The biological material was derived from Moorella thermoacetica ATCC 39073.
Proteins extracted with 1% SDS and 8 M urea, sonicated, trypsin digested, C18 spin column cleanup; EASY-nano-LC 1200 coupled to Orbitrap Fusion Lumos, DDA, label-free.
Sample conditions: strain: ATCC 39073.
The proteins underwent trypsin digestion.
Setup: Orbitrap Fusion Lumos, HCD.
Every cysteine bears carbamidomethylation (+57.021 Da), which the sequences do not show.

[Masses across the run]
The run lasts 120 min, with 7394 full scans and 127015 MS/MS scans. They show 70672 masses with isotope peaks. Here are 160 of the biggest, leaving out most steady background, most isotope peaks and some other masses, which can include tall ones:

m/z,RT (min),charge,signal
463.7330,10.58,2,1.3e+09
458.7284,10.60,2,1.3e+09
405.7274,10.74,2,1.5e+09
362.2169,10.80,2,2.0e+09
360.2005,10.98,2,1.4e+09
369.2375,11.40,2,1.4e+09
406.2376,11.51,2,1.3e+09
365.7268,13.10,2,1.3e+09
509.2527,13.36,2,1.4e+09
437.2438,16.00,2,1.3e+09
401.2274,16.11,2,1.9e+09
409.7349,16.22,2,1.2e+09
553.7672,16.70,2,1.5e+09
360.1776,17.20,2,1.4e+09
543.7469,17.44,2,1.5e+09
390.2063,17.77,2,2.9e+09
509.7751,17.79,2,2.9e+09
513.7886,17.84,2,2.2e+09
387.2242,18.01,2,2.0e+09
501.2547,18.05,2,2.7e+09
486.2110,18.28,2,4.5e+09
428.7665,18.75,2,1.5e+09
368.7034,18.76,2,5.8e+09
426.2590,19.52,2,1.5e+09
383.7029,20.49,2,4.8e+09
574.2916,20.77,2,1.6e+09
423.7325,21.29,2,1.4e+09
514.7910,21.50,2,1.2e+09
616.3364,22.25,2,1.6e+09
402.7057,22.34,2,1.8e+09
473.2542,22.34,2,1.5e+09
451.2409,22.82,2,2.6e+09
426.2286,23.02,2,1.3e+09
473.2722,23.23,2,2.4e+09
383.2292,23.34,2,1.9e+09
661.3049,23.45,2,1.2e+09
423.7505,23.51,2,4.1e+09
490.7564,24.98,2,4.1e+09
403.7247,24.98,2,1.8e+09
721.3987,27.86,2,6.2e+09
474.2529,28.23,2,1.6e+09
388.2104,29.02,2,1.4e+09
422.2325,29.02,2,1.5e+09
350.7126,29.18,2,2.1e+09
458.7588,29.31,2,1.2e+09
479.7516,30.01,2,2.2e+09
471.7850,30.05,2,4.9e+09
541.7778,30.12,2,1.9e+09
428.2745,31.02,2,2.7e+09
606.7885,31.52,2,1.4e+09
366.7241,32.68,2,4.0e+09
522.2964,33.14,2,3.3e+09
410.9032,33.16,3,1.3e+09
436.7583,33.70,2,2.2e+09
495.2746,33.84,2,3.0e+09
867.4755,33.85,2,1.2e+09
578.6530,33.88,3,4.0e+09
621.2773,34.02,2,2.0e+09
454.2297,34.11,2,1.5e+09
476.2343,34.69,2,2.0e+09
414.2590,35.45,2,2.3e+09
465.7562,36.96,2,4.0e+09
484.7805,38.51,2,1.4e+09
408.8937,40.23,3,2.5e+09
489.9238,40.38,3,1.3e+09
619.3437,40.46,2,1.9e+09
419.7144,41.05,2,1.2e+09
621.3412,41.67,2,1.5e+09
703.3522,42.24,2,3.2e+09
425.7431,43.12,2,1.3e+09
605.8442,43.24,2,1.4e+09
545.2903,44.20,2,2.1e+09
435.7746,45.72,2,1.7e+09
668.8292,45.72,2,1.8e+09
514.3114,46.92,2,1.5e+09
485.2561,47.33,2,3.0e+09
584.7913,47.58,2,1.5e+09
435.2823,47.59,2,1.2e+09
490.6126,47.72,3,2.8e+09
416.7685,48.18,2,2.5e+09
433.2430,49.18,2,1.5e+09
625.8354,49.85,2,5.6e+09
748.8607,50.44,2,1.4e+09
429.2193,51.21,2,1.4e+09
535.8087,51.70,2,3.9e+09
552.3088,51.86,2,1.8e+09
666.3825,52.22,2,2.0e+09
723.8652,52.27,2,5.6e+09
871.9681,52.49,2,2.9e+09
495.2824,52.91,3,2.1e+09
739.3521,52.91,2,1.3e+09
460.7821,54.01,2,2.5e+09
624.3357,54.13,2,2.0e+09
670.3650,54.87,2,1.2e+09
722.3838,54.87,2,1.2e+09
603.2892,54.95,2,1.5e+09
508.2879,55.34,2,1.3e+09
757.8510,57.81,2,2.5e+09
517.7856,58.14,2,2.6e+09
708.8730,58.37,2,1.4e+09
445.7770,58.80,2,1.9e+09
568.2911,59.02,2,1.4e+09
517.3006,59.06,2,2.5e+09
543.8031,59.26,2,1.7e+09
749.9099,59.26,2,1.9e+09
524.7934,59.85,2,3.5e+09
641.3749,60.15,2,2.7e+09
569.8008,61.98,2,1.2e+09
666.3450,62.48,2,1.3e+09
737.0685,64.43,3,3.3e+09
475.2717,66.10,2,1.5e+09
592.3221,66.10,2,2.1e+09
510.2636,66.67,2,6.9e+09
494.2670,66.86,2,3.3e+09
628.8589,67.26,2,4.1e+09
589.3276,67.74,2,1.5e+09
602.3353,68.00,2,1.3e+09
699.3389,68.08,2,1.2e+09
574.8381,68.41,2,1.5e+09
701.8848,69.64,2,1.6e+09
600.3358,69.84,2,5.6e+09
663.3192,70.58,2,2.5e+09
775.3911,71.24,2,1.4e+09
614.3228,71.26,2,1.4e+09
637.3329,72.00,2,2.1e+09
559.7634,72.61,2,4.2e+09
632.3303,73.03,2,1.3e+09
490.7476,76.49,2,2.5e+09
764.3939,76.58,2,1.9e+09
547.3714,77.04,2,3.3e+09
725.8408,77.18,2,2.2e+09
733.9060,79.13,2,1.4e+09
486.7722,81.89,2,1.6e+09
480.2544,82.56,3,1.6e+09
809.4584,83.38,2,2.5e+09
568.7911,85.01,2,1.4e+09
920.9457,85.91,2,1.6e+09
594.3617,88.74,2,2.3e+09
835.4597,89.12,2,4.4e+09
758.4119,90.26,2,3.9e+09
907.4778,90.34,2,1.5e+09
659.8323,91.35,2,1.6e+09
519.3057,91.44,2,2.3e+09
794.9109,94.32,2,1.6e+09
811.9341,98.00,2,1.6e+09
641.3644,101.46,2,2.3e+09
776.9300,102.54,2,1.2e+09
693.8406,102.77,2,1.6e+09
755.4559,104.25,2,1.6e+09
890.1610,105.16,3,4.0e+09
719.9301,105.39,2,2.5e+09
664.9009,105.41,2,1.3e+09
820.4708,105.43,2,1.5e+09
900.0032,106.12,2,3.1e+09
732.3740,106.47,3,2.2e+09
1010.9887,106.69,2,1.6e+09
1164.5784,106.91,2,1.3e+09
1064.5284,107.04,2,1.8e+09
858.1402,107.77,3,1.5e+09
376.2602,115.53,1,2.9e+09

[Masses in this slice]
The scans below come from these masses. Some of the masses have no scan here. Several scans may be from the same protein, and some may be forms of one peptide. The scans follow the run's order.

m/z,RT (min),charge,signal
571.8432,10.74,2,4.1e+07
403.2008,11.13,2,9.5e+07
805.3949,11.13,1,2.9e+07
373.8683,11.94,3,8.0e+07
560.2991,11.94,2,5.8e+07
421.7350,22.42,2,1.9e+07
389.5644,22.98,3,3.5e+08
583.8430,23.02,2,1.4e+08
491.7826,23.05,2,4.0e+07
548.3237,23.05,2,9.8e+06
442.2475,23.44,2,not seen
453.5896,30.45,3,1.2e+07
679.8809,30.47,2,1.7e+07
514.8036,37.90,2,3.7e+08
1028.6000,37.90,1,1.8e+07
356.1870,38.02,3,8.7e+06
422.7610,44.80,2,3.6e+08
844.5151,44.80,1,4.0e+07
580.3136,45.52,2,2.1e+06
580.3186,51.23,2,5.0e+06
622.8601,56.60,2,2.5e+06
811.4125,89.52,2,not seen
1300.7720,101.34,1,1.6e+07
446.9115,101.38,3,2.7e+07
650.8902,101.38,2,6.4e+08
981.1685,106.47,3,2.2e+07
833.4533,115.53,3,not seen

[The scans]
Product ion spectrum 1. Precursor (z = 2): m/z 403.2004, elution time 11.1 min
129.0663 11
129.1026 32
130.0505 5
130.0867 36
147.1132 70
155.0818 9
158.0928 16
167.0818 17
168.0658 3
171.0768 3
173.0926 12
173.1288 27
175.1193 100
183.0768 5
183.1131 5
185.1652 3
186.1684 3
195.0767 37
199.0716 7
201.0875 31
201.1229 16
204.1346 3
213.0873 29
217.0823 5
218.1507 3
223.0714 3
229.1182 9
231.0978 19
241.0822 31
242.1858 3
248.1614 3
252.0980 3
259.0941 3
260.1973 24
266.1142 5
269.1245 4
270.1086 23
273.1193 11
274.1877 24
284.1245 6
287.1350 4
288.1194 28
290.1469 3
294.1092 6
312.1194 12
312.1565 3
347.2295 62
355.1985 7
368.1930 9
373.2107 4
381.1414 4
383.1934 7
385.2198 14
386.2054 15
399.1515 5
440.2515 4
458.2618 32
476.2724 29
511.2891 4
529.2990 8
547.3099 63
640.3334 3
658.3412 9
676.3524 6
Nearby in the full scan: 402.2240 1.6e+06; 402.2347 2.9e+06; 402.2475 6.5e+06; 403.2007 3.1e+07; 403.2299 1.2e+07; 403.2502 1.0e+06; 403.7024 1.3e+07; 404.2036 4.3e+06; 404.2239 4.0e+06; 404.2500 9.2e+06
Peak assignments: 147.1132 [y1 +K], 260.1973 [y2 +I], 347.2295 [y3 +S], 476.2724 [y4 +E], 547.3099 [y5 +A], 676.3524 [y6 +E], 259.0941 [b2 +EE], 129.1026 [y1-H2O], 130.0867 [y1-NH3], 242.1858 [y2-H2O], 458.2618 [y4-H2O], 529.2990 [y5-H2O], 658.3412 [y6-H2O], 241.0822 [b2-H2O], 312.1194 [b3-H2O], 231.0978 [a2], 173.0926 [int(EA-CO)], 173.1288 [int(SI-CO)], 183.0768 [int(EA-H2O)], 183.1131 [int(SI-H2O)], 199.0716 [int(ES-H2O)], 201.0875 [int(EA)], 201.1229 [int(SI)], 217.0823 [int(ES)], 270.1086 [int(AES-H2O)], 288.1194 [int(AES)]
Likeliest peptide: EEAESIK (99%)
From: Large ribosomal subunit protein bL12 (rplL, Q2RFN8)

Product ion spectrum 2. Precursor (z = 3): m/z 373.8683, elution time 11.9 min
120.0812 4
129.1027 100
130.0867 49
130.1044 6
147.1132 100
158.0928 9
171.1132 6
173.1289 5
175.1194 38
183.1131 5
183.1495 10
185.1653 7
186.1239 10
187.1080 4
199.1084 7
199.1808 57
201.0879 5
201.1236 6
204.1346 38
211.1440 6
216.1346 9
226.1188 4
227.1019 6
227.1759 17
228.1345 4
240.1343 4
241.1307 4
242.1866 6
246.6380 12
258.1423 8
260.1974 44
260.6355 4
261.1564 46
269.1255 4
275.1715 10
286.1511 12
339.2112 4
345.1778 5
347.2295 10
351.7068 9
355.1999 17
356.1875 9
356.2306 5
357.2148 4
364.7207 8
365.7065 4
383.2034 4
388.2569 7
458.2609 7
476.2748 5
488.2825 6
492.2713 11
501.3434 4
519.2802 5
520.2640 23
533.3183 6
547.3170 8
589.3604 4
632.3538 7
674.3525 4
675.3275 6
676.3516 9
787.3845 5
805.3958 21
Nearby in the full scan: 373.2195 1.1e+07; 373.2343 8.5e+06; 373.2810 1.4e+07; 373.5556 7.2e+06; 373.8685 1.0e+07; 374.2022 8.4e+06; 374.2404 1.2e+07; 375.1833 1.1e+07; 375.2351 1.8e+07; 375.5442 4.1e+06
Compared with scan 1, this peptide measures about 314.20 Da heavier. Recurring here: scan 1's y1, y2, y3, y4 and y6.
Peak assignments: 147.1132 [y1 +K], 260.1974 [y2 +I], 347.2295 [y3 +S], 476.2748 [y4 +E], 676.3516 [y6 +EA], 805.3958 [y7 +E], 187.1080 [b2 +VS], 129.1027 [y1-H2O], 130.0867 [y1-NH3], 242.1866 [y2-H2O], 458.2609 [y4-H2O], 787.3845 [y7-H2O], 345.1778 [int(SKE)], 130.1044 [y1-H2O isotope]
Likeliest peptide: VSKEEAESIK (99%)
From: Large ribosomal subunit protein bL12 (rplL, Q2RFN8)

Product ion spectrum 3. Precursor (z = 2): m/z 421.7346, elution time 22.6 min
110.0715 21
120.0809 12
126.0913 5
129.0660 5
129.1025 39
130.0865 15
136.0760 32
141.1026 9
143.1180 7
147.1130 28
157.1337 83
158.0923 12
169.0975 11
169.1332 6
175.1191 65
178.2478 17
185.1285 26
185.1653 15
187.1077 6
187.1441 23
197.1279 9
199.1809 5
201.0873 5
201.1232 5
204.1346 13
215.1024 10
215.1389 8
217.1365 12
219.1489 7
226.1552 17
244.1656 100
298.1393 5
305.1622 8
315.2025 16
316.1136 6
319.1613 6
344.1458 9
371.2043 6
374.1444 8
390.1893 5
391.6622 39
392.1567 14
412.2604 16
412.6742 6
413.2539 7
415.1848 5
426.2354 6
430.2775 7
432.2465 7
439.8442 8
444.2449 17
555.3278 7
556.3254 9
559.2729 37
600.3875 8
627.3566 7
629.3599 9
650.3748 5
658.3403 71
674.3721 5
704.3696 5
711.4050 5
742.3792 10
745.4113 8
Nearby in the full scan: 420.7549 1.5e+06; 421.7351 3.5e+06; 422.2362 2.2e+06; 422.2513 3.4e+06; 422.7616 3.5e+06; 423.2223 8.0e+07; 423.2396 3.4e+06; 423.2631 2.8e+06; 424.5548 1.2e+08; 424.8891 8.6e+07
Peak assignments: 147.1130 [y1 +K], 244.1656 [y2 +P], 315.2025 [y3 +A], 444.2449 [y4 +E], 559.2729 [y5 +D], 658.3403 [y6 +V], 185.1285 [b2 +AL], 129.1025 [y1-H2O], 130.0865 [y1-NH3], 226.1552 [y2-H2O], 426.2354 [y4-H2O], 157.1337 [a2], 298.1393 [int(EAP)], 316.1136 [int(DEA)], 344.1458 [int(VDE)], 415.1848 [int(VDEA)]
Likeliest peptide: ALVDEAPK (99%)
From: Large ribosomal subunit protein bL12 (rplL, Q2RFN8)

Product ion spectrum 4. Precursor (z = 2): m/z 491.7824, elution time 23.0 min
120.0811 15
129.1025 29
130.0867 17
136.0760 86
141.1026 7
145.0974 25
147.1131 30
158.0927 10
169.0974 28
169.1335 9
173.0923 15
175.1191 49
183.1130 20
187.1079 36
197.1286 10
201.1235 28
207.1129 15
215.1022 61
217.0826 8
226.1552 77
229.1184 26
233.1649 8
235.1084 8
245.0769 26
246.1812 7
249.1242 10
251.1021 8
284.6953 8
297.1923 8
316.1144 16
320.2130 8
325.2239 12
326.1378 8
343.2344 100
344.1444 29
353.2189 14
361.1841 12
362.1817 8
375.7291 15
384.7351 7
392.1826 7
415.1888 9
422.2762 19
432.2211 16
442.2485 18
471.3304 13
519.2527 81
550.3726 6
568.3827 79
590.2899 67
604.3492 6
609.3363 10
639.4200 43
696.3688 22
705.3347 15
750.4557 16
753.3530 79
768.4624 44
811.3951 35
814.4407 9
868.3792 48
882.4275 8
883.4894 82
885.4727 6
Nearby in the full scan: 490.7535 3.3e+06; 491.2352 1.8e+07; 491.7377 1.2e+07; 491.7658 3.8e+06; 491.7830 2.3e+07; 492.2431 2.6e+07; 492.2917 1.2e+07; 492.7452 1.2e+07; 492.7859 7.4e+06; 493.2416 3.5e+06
Peak assignments: 147.1131 [y1 +K], 246.1812 [y2 +V], 343.2344 [y3 +P], 471.3304 [y4 +K], 568.3827 [y5 +P], 284.6953 [y5++], 639.4200 [y6 +A], 320.2130 [y6++], 768.4624 [y7 +E], 384.7351 [y7++], 883.4894 [y8 +D], 442.2485 [y8++], 215.1022 [b2 +VD], 344.1444 [b3 +E], 129.1025 [y1-H2O], 130.0867 [y1-NH3], 325.2239 [y3-H2O], 750.4557 [y7-H2O], 375.7291 [y7-H2O++], 326.1378 [b3-H2O], 187.1079 [a2], 297.1923 [int(APK)], 316.1144 [int(DEA)], 422.2762 [int(PKPV)]
Likeliest peptide: VDEAPKPVK (99%)
From: Large ribosomal subunit protein bL12 (rplL, Q2RFN8)

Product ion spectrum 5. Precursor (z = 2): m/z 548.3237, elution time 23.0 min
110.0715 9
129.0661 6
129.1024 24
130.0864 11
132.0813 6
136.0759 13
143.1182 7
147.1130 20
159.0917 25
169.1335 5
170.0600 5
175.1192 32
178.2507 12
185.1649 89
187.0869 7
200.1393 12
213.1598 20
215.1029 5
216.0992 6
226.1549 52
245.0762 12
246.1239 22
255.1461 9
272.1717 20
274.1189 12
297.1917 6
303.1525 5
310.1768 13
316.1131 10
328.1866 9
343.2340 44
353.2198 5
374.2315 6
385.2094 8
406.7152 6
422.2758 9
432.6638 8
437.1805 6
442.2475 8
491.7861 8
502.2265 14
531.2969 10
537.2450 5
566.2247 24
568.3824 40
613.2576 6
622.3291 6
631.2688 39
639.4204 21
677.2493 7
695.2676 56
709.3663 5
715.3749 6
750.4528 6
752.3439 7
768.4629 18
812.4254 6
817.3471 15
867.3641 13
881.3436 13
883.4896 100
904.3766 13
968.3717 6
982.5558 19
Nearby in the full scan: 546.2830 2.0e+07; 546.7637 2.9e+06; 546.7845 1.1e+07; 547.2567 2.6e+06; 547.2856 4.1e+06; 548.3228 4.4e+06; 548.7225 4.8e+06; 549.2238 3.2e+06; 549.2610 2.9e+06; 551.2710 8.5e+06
Against scan 4, this peptide measures about 113.08 Da heavier. The two peak together, so the shorter may have broken off the longer in the ion source. The peaks in common include that scan's y1, y3, y5, y6, y7, y8 and y8++. Shifted by that mass: that scan's b2 to 328.1866 (b3 here).
Peak assignments: 147.1130 [y1 +K], 343.2340 [y3 +PV], 568.3824 [y5 +PK], 639.4204 [y6 +A], 768.4629 [y7 +E], 883.4896 [y8 +D], 442.2475 [y8++], 982.5558 [y9 +V], 491.7861 [y9++], 213.1598 [b2 +LV], 328.1866 [b3 +D], 129.1024 [y1-H2O], 130.0864 [y1-NH3], 750.4528 [y7-H2O], 310.1768 [b3-H2O], 185.1649 [a2], 215.1029 [int(VD)], 226.1549 [int(PK)], 245.0762 [int(DE)], 297.1917 [int(APK)], 316.1131 [int(DEA)], 422.2758 [int(PKPV)]
Likeliest peptide: LVDEAPKPVK (99%)
From: Large ribosomal subunit protein bL12 (rplL, Q2RFN8)

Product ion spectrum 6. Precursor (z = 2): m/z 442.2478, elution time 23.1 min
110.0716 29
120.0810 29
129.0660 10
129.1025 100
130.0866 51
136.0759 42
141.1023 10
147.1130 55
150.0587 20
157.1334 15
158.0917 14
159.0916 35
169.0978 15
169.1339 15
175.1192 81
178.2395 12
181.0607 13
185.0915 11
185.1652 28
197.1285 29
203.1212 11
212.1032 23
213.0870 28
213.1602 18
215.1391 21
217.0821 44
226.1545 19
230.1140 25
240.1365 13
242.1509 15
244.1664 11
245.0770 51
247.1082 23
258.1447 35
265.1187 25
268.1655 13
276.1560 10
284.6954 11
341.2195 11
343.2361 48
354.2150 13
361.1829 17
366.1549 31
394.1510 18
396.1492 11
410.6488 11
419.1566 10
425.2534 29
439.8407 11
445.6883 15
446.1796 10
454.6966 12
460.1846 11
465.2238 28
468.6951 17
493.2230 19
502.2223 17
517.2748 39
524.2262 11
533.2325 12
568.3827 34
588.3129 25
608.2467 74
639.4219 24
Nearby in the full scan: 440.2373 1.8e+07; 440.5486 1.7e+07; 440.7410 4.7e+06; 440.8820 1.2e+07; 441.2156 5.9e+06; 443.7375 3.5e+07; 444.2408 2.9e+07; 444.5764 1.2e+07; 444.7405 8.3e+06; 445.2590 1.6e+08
Relative to scan 4, this peptide measures about 99.07 Da lighter. Shared peaks include scan 4's y1, y3, y5, y5++ and y6. Shifted by that mass: scan 4's b3 to 245.0770 (b2 here).
Peak assignments: 147.1130 [y1 +K], 343.2361 [y3 +PV], 568.3827 [y5 +PK], 284.6954 [y5++], 639.4219 [y6 +A], 245.0770 [b2 +DE], 129.1025 [y1-H2O], 130.0866 [y1-NH3], 217.0821 [a2]
Likeliest peptide: DEAPKPVK (95%)
From: Large ribosomal subunit protein bL12 (rplL, Q2RFN8)

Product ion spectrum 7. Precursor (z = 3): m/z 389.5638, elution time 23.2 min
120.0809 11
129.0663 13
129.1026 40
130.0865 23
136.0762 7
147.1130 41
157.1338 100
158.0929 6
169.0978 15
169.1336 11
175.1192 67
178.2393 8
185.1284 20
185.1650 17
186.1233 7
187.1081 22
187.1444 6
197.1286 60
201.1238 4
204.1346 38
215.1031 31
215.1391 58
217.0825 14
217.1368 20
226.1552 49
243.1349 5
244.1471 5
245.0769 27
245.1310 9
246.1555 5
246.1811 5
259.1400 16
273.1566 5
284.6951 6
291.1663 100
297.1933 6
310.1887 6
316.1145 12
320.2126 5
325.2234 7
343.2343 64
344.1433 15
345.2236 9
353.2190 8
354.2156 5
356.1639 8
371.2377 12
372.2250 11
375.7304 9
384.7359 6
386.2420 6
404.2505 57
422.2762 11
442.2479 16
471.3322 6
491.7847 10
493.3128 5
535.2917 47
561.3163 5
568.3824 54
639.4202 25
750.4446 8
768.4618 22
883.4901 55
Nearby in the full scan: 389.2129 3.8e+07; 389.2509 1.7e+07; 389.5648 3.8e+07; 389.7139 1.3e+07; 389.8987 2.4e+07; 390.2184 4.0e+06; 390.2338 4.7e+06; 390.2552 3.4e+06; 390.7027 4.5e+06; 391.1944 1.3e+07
Compared with scan 5, this peptide measures about 71.04 Da heavier. Recurring here: scan 5's y1, y3, y5, y6, y7, y8, y8++ and y9++.
Peak assignments: 147.1130 [y1 +K], 246.1811 [y2 +V], 343.2343 [y3 +P], 471.3322 [y4 +K], 568.3824 [y5 +P], 284.6951 [y5++], 639.4202 [y6 +A], 320.2126 [y6++], 768.4618 [y7 +E], 384.7359 [y7++], 883.4901 [y8 +D], 442.2479 [y8++], 491.7847 [y9++ +V], 185.1284 [b2 +AL], 129.1026 [y1-H2O], 130.0865 [y1-NH3], 325.2234 [y3-H2O], 750.4446 [y7-H2O], 375.7304 [y7-H2O++], 157.1338 [a2], 297.1933 [int(APK)], 316.1145 [int(DEA)], 344.1433 [int(VDE)], 422.2762 [int(PKPV)]
Likeliest peptide: ALVDEAPKPVK (99%)
From: Large ribosomal subunit protein bL12 (rplL, Q2RFN8)

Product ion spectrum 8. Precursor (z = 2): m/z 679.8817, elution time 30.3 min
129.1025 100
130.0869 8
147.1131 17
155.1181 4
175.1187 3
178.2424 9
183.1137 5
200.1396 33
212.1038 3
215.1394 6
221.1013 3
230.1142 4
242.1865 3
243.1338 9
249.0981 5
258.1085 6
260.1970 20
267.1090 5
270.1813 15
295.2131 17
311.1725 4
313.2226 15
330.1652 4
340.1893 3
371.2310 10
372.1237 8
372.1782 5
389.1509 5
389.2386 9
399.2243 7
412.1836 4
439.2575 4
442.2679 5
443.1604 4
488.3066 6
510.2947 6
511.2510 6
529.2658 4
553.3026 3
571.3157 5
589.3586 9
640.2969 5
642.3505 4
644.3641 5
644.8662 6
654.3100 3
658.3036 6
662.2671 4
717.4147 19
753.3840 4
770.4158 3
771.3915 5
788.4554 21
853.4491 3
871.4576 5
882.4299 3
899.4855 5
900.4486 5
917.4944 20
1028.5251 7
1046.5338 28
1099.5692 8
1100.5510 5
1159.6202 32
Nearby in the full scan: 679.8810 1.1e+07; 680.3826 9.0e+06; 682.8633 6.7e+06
Peak assignments: 147.1131 [y1 +K], 260.1970 [y2 +I], 389.2386 [y3 +E], 488.3066 [y4 +V], 589.3586 [y5 +T], 717.4147 [y7 +GA], 788.4554 [y8 +A], 917.4944 [y9 +E], 1046.5338 [y10 +E], 1159.6202 [y11 +L], 644.3641 [y12++ +K], 200.1396 [b2 +AK], 313.2226 [b3 +L], 442.2679 [b4 +E], 571.3157 [b5 +E], 642.3505 [b6 +A], 770.4158 [b8 +GA], 871.4576 [b9 +T], 1099.5692 [b11 +VE], 129.1025 [y1-H2O], 130.0869 [y1-NH3], 242.1865 [y2-H2O], 371.2310 [y3-H2O], 899.4855 [y9-H2O], 1028.5251 [y10-H2O], 183.1137 [b2-NH3], 295.2131 [b3-H2O], 553.3026 [b5-H2O], 753.3840 [b8-NH3], 853.4491 [b9-H2O], 212.1038 [int(GAT-H2O)], 215.1394 [int(LE-CO)], 230.1142 [int(GAT)], 243.1338 [int(LE)], 258.1085 [int(EAG)], 330.1652 [int(TVE)], 372.1782 [int(LEE)], 644.8662 [y12++ isotope]
Likeliest peptide: AKLEEAGATVEIK (99%)
From: Large ribosomal subunit protein bL12 (rplL, Q2RFN8)

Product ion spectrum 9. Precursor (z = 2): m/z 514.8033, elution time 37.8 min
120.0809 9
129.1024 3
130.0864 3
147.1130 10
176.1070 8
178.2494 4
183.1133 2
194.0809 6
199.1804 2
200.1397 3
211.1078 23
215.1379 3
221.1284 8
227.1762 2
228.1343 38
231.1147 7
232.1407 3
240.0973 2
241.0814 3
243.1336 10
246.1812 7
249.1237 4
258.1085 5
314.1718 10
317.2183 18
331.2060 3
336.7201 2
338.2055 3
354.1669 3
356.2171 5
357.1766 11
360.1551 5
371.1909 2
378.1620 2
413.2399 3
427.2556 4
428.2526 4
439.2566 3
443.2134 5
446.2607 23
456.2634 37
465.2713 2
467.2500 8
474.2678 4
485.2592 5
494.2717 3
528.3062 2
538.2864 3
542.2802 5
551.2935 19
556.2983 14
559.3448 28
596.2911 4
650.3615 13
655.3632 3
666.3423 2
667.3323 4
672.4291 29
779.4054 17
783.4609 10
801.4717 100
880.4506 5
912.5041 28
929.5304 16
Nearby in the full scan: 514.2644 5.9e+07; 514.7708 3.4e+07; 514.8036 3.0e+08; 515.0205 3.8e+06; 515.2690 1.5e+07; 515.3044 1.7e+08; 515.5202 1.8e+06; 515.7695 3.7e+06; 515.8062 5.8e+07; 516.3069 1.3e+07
Peak assignments: 147.1130 [y1 +K], 246.1812 [y2 +V], 317.2183 [y3 +A], 446.2607 [y4 +E], 559.3448 [y5 +I], 672.4291 [y6 +I], 336.7201 [y6++], 801.4717 [y7 +E], 929.5304 [y8 +Q], 465.2713 [y8++], 228.1343 [b2 +VQ], 357.1766 [b3 +E], 129.1024 [y1-H2O], 130.0864 [y1-NH3], 428.2526 [y4-H2O], 783.4609 [y7-H2O], 912.5041 [y8-NH3], 456.2634 [y8-H2O++], 211.1078 [b2-NH3], 200.1397 [a2], 199.1804 [int(II-CO)], 215.1379 [int(EI-CO)], 227.1762 [int(II)], 240.0973 [int(QE-H2O)], 243.1336 [int(EI)], 258.1085 [int(QE)], 314.1718 [int(IEA)], 338.2055 [int(EII-H2O)], 356.2171 [int(EII)], 371.1909 [int(QEI)], 413.2399 [int(IEAV)], 427.2556 [int(IIEA)], 485.2592 [int(EIIE)]
Likeliest peptide: VQEIIEAVK (99%)
From: Large ribosomal subunit protein bL12 (rplL, Q2RFN8)
Apparently also in the isolation window: FTEVGYVGR (2+, m/z 514.26): 232.1407 [y2], 249.1237 [b2], 331.2060 [y3], 494.2717 [y4], 551.2935 [y5], 650.3615 [y6], 779.4054 [y7], 880.4506 [y8]

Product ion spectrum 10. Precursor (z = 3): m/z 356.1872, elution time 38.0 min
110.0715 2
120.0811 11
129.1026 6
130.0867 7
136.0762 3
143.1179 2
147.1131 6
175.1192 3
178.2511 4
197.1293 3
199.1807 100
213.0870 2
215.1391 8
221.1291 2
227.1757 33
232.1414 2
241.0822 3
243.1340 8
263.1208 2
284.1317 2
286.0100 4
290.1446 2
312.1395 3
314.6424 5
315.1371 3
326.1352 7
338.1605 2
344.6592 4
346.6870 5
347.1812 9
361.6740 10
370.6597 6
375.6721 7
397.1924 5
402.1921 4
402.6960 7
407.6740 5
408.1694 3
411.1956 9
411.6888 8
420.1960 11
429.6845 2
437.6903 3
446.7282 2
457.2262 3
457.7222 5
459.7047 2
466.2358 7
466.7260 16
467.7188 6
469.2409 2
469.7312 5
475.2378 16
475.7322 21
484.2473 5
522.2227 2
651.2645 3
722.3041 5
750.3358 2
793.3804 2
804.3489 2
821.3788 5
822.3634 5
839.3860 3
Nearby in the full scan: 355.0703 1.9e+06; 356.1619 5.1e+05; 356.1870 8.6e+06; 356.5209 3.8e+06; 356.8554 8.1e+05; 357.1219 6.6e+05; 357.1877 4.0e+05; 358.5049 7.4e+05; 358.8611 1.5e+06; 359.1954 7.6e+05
Peak assignments: none
Likeliest peptide: not identified

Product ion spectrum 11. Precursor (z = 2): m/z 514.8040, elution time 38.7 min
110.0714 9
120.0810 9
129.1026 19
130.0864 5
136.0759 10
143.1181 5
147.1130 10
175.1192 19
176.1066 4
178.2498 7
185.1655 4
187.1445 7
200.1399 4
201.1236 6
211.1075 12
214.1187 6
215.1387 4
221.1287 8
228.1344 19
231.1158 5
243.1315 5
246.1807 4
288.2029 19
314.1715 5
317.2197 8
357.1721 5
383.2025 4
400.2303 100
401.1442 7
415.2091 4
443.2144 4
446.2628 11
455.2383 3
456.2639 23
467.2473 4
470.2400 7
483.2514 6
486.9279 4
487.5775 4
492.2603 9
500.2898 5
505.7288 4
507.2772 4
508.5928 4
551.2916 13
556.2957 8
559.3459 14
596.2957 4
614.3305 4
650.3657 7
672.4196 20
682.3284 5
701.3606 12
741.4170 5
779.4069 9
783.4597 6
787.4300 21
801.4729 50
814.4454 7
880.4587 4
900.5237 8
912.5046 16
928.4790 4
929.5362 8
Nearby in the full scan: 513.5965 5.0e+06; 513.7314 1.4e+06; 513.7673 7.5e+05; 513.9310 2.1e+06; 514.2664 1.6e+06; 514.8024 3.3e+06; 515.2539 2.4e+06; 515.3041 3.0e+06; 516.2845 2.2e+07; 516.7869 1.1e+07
The same precursor as scan 9. Shared peaks include that scan's y1, y2, y3, y4, y5, y6, y7 and y8.
Peak assignments: 147.1130 [y1 +K], 246.1807 [y2 +V], 317.2197 [y3 +A], 446.2628 [y4 +E], 559.3459 [y5 +I], 672.4196 [y6 +I], 801.4729 [y7 +E], 929.5362 [y8 +Q], 228.1344 [b2 +VQ], 357.1721 [b3 +E], 129.1026 [y1-H2O], 130.0864 [y1-NH3], 783.4597 [y7-H2O], 912.5046 [y8-NH3], 456.2639 [y8-H2O++], 211.1075 [b2-NH3], 200.1399 [a2], 314.1715 [int(IEA)]
Likeliest peptide: VQEIIEAVK (99%)
From: Large ribosomal subunit protein bL12 (rplL, Q2RFN8)
Apparently also in the isolation window: FTEVGYVGR (2+, m/z 514.26): 175.1192 [y1], 551.2916 [y5], 650.3657 [y6], 779.4069 [y7], 880.4587 [y8]

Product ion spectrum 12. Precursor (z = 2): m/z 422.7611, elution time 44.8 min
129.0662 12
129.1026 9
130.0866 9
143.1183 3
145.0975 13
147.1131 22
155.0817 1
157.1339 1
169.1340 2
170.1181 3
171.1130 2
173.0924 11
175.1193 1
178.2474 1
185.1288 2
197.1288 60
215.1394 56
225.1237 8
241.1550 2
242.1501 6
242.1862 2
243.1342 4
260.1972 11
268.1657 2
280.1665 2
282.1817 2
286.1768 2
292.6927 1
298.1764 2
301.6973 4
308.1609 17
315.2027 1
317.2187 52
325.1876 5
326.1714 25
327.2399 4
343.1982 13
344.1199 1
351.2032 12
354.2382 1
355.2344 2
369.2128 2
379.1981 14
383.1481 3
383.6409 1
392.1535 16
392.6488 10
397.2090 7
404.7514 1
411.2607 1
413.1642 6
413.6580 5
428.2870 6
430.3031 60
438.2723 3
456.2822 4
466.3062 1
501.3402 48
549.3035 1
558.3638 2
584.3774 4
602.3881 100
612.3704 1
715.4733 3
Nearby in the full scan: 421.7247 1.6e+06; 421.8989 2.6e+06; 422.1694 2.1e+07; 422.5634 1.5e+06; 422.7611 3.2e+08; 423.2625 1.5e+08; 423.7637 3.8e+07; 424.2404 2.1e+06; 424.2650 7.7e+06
Peak assignments: 147.1131 [y1 +K], 260.1972 [y2 +L], 317.2187 [y3 +G], 430.3031 [y4 +L], 501.3402 [y5 +A], 602.3881 [y6 +T], 301.6973 [y6++], 715.4733 [y7 +I], 243.1342 [b2 +EI], 129.1026 [y1-H2O], 130.0866 [y1-NH3], 242.1862 [y2-H2O], 584.3774 [y6-H2O], 292.6927 [y6-H2O++], 225.1237 [b2-H2O], 326.1714 [b3-H2O], 397.2090 [b4-H2O], 215.1394 [a2], 143.1183 [int(LG-CO)], 145.0975 [int(TA-CO)], 155.0817 [int(TA-H2O)], 157.1339 [int(AL-CO)], 171.1130 [int(LG)], 173.0924 [int(TA)], 185.1288 [int(AL)], 242.1501 [int(ALG)], 268.1657 [int(ITA-H2O)], 286.1768 [int(ITA)], 343.1982 [int(TALG)], 355.2344 [int(ALGL)]
Likeliest peptide: EITALGLK (99%)
From: Large ribosomal subunit protein bL12 (rplL, Q2RFN8)

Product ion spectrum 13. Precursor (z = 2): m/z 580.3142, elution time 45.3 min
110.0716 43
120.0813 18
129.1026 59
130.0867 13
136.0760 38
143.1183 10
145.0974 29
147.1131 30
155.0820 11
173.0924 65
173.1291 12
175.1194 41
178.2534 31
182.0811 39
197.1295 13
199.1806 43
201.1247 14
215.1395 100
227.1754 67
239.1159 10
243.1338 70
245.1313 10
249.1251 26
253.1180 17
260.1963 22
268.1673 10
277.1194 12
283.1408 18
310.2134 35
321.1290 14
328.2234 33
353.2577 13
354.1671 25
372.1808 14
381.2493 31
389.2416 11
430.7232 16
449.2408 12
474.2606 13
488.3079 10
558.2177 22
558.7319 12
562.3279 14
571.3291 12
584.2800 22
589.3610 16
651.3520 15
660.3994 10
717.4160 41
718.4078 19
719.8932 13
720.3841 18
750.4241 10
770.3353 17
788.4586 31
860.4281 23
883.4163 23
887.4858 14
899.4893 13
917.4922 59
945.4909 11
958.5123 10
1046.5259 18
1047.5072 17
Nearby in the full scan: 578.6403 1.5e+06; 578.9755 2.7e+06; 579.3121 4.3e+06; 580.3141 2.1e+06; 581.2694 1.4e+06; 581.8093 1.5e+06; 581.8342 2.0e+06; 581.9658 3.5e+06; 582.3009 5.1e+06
Compared with scan 8, this peptide measures about 199.13 Da lighter. Recurring here: that scan's y2, y3, y4, y5, y7, y8, y9 and y10. Shifted by that mass: scan 8's b4 to 243.1338 (b2 here), b5 to 372.1808 (b3 here).
Peak assignments: 147.1131 [y1 +K], 260.1963 [y2 +I], 389.2416 [y3 +E], 488.3079 [y4 +V], 589.3610 [y5 +T], 660.3994 [y6 +A], 717.4160 [y7 +G], 788.4586 [y8 +A], 917.4922 [y9 +E], 1046.5259 [y10 +E], 243.1338 [b2 +LE], 372.1808 [b3 +E], 129.1026 [y1-H2O], 130.0867 [y1-NH3], 899.4893 [y9-H2O], 354.1671 [b3-H2O], 215.1395 [a2]
Likeliest peptide: LEEAGATVEIK (99%)
From: Large ribosomal subunit protein bL12 (rplL, Q2RFN8)

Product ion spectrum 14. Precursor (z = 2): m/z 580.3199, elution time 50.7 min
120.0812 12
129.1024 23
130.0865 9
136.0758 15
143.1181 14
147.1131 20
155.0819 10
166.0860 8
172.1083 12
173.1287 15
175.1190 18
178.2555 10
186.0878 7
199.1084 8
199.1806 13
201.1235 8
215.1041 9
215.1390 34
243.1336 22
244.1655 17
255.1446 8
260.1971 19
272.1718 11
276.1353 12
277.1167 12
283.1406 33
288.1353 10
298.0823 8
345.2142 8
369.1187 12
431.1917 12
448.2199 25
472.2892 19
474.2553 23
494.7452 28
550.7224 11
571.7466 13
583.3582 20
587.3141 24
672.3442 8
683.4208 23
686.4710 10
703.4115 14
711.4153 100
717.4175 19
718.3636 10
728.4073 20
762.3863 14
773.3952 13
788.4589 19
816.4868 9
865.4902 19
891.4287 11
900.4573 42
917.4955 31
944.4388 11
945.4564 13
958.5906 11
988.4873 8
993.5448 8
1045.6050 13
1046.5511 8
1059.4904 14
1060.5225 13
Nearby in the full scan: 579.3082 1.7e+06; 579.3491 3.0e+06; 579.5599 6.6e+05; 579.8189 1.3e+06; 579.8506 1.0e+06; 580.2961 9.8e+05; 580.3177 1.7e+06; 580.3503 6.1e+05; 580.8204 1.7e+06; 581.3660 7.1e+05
Same precursor as scan 13, but 5 min later. Recurring here: scan 13's b2, y1, y2, y7, y8 and y9.
Peak assignments: 147.1131 [y1 +K], 260.1971 [y2 +I], 717.4175 [y7], 788.4589 [y8 +A], 917.4955 [y9 +E], 1046.5511 [y10 +E], 243.1336 [b2 +LE], 129.1024 [y1-H2O], 130.0865 [y1-NH3], 900.4573 [y9-NH3], 215.1390 [a2]
Likeliest peptide: LEEAGATVEIK (90%)
From: Large ribosomal subunit protein bL12 (rplL, Q2RFN8)

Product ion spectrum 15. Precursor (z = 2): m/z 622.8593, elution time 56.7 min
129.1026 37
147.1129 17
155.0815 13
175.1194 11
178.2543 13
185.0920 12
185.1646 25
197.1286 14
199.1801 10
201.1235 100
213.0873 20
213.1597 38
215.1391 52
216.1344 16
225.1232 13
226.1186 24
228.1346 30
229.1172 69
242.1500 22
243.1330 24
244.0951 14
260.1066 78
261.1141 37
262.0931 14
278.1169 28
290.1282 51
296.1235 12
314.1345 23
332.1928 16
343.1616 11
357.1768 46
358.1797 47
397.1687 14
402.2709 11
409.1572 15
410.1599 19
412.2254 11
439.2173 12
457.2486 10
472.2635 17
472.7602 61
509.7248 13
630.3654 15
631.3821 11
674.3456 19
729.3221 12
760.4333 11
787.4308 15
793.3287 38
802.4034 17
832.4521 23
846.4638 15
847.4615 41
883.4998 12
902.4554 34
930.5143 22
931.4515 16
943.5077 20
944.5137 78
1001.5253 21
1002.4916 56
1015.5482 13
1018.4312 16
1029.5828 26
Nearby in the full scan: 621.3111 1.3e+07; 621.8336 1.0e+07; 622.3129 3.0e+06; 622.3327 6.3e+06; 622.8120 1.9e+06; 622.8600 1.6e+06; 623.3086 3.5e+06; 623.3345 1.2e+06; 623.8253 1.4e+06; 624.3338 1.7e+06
Peak assignments: none
Likeliest peptide: unassigned

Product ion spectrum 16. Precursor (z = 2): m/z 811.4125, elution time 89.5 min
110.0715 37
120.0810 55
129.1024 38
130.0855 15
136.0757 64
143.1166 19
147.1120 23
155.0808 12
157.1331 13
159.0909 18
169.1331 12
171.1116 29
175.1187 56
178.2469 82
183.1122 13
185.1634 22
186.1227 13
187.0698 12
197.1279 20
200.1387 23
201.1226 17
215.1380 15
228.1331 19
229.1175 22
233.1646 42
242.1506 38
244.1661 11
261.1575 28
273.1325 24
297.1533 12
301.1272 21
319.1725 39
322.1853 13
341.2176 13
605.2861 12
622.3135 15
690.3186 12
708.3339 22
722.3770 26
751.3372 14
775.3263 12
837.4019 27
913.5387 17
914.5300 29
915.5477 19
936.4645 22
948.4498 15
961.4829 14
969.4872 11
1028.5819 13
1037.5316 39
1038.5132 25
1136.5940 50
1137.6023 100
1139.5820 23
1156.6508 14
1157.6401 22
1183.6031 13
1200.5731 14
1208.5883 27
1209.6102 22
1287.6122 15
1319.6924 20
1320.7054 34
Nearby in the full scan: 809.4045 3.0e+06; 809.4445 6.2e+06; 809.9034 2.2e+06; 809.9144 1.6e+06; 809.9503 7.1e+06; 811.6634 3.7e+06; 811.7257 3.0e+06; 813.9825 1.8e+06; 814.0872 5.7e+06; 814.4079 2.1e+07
Peak assignments: none
Likeliest peptide: not identified

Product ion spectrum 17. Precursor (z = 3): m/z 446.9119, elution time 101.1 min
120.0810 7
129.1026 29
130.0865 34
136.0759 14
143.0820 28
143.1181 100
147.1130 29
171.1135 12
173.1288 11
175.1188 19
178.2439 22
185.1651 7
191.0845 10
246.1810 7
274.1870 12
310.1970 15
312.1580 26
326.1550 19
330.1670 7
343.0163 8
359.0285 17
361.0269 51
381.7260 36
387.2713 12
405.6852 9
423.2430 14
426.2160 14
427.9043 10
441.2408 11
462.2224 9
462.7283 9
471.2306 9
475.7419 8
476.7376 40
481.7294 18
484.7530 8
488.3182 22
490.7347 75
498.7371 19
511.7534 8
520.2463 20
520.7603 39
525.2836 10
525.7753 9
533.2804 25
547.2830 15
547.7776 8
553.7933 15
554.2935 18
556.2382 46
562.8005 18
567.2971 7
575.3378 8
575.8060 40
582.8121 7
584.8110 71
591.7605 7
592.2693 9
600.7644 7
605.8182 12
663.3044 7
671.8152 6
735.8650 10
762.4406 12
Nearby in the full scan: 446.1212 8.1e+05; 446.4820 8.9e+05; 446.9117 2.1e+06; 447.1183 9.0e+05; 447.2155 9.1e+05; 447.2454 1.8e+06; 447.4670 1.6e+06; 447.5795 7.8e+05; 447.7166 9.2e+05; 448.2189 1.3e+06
Peak assignments: 147.1130 [y1 +K], 246.1810 [y2 +V], 575.3378 [y5 +SEL], 484.7530 [y8++ +LE(ca)L], 584.8110 [y10++ +TV], 427.9043 [y11+++ +L], 171.1135 [b2 +GL], 129.1026 [y1-H2O], 130.0865 [y1-NH3], 525.2836 [y9-H2O++], 525.7753 [y9-NH3++], 575.8060 [y10-H2O++], 143.1181 [a2], 441.2408 [precursor-NH3+++], 312.1580 [int(LSE-H2O)], 330.1670 [int(LSE)]
Likeliest peptide: GLTVLELSELVK with a calcium ion in place of two protons (+37.947 Da) (unlocalised) (35%)
From: Large ribosomal subunit protein bL12 (rplL, Q2RFN8), if the peptide is right

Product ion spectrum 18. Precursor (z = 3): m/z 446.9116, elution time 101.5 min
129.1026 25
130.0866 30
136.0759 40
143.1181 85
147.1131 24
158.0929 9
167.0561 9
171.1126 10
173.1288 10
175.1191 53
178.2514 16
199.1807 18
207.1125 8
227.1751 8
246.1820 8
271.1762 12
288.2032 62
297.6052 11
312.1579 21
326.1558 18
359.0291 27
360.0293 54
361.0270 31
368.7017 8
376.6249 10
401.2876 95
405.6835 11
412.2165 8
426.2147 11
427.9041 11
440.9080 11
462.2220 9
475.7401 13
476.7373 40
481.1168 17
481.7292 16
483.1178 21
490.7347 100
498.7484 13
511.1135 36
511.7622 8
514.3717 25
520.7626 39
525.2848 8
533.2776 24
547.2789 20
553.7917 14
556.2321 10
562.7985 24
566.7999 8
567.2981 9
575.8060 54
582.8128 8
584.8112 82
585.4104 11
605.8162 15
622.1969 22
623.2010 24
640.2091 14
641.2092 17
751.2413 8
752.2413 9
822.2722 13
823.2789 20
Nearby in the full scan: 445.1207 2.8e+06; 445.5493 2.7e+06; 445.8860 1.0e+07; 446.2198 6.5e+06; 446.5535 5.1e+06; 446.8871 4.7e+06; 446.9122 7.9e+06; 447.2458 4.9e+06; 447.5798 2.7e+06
Peak assignments: none
Likeliest peptide: no peptide assigned

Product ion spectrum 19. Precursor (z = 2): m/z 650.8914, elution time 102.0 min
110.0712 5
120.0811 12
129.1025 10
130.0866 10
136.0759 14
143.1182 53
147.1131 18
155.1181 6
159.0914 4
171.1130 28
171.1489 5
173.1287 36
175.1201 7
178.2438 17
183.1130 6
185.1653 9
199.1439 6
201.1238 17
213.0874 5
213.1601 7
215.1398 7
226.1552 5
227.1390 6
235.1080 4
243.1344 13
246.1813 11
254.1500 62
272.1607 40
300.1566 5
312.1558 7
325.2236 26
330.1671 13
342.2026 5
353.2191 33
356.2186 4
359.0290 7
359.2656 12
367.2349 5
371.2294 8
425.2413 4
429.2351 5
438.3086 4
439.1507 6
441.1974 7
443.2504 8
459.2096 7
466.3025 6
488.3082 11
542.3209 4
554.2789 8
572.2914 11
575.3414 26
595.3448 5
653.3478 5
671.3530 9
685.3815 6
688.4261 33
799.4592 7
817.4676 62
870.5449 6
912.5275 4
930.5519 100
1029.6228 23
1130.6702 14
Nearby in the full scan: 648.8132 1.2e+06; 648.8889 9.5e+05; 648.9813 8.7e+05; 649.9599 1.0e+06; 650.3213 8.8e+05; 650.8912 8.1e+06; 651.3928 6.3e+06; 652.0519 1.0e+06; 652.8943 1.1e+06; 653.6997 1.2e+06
Peak assignments: 147.1131 [y1 +K], 246.1813 [y2 +V], 359.2656 [y3 +L], 488.3082 [y4 +E], 575.3414 [y5 +S], 688.4261 [y6 +L], 817.4676 [y7 +E], 930.5519 [y8 +L], 1029.6228 [y9 +V], 1130.6702 [y10 +T], 171.1130 [b2 +GL], 272.1607 [b3 +T], 371.2294 [b4 +V], 129.1025 [y1-H2O], 130.0866 [y1-NH3], 799.4592 [y7-H2O], 254.1500 [b3-H2O], 353.2191 [b4-H2O], 466.3025 [b5-H2O], 595.3448 [b6-H2O], 143.1182 [a2], 173.1287 [int(TV-CO)], 183.1130 [int(TV-H2O)], 185.1653 [int(VL-CO)], 201.1238 [int(TV)], 213.1601 [int(VL)], 215.1398 [int(LT)], 243.1344 [int(LE)], 312.1558 [int(ELS-H2O)], 330.1671 [int(ELS)], 342.2026 [int(VLE)], 356.2186 [int(LEL)], 429.2351 [int(SELV)], 443.2504 [int(TVLE)], 459.2096 [int(ELSE)]
Likeliest peptide: GLTVLELSELVK (99%)
From: Large ribosomal subunit protein bL12 (rplL, Q2RFN8)

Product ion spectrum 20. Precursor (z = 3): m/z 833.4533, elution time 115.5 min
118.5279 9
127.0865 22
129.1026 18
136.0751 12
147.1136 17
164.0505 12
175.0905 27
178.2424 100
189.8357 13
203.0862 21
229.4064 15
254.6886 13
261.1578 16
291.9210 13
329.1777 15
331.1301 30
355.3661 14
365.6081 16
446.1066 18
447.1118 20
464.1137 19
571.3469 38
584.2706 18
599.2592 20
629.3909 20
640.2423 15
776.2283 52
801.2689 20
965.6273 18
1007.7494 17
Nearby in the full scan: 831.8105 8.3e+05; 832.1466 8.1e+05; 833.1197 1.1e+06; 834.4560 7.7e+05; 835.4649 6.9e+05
Peak assignments: none
Likeliest peptide: unknown

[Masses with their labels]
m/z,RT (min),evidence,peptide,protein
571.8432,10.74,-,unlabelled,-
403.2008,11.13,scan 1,EEAESIK,rplL
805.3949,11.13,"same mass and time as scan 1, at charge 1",EEAESIK,rplL
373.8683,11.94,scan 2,VSKEEAESIK,rplL
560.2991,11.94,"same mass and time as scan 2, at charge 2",VSKEEAESIK,rplL
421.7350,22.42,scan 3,ALVDEAPK,rplL
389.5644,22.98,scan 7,ALVDEAPKPVK,rplL
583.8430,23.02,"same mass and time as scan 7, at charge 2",ALVDEAPKPVK,rplL
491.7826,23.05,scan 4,VDEAPKPVK,rplL
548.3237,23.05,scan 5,LVDEAPKPVK,rplL
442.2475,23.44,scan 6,DEAPKPVK,rplL
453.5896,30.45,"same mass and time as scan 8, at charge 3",AKLEEAGATVEIK,rplL
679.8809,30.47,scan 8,AKLEEAGATVEIK,rplL
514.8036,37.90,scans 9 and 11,VQEIIEAVK,rplL
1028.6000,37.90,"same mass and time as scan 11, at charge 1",VQEIIEAVK,rplL
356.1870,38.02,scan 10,unlabelled,-
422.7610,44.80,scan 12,EITALGLK,rplL
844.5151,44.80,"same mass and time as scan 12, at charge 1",EITALGLK,rplL
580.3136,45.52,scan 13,LEEAGATVEIK,rplL
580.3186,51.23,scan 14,LEEAGATVEIK,rplL
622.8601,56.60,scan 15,unlabelled,-
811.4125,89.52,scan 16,unlabelled,-
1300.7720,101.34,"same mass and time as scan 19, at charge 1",GLTVLELSELVK,rplL
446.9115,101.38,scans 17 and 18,GLTVLELSELVK with a calcium ion in place of two protons (+37.947 Da) (unlocalised) (only a guess),"rplL, if the peptide is right"
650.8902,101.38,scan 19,GLTVLELSELVK,rplL
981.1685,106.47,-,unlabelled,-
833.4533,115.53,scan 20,unlabelled,-

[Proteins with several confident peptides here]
- Scans 1, 2, 3, 4, 5, 6, 7, 8, 9, 11, 12, 13, 14 and 19: 12 peptides of Large ribosomal subunit protein bL12 (rplL, Q2RFN8). These scans cover residues 4-24, 80-87, 91-101 and 104-126 of its 126 residues. Scan 17 may belong here too.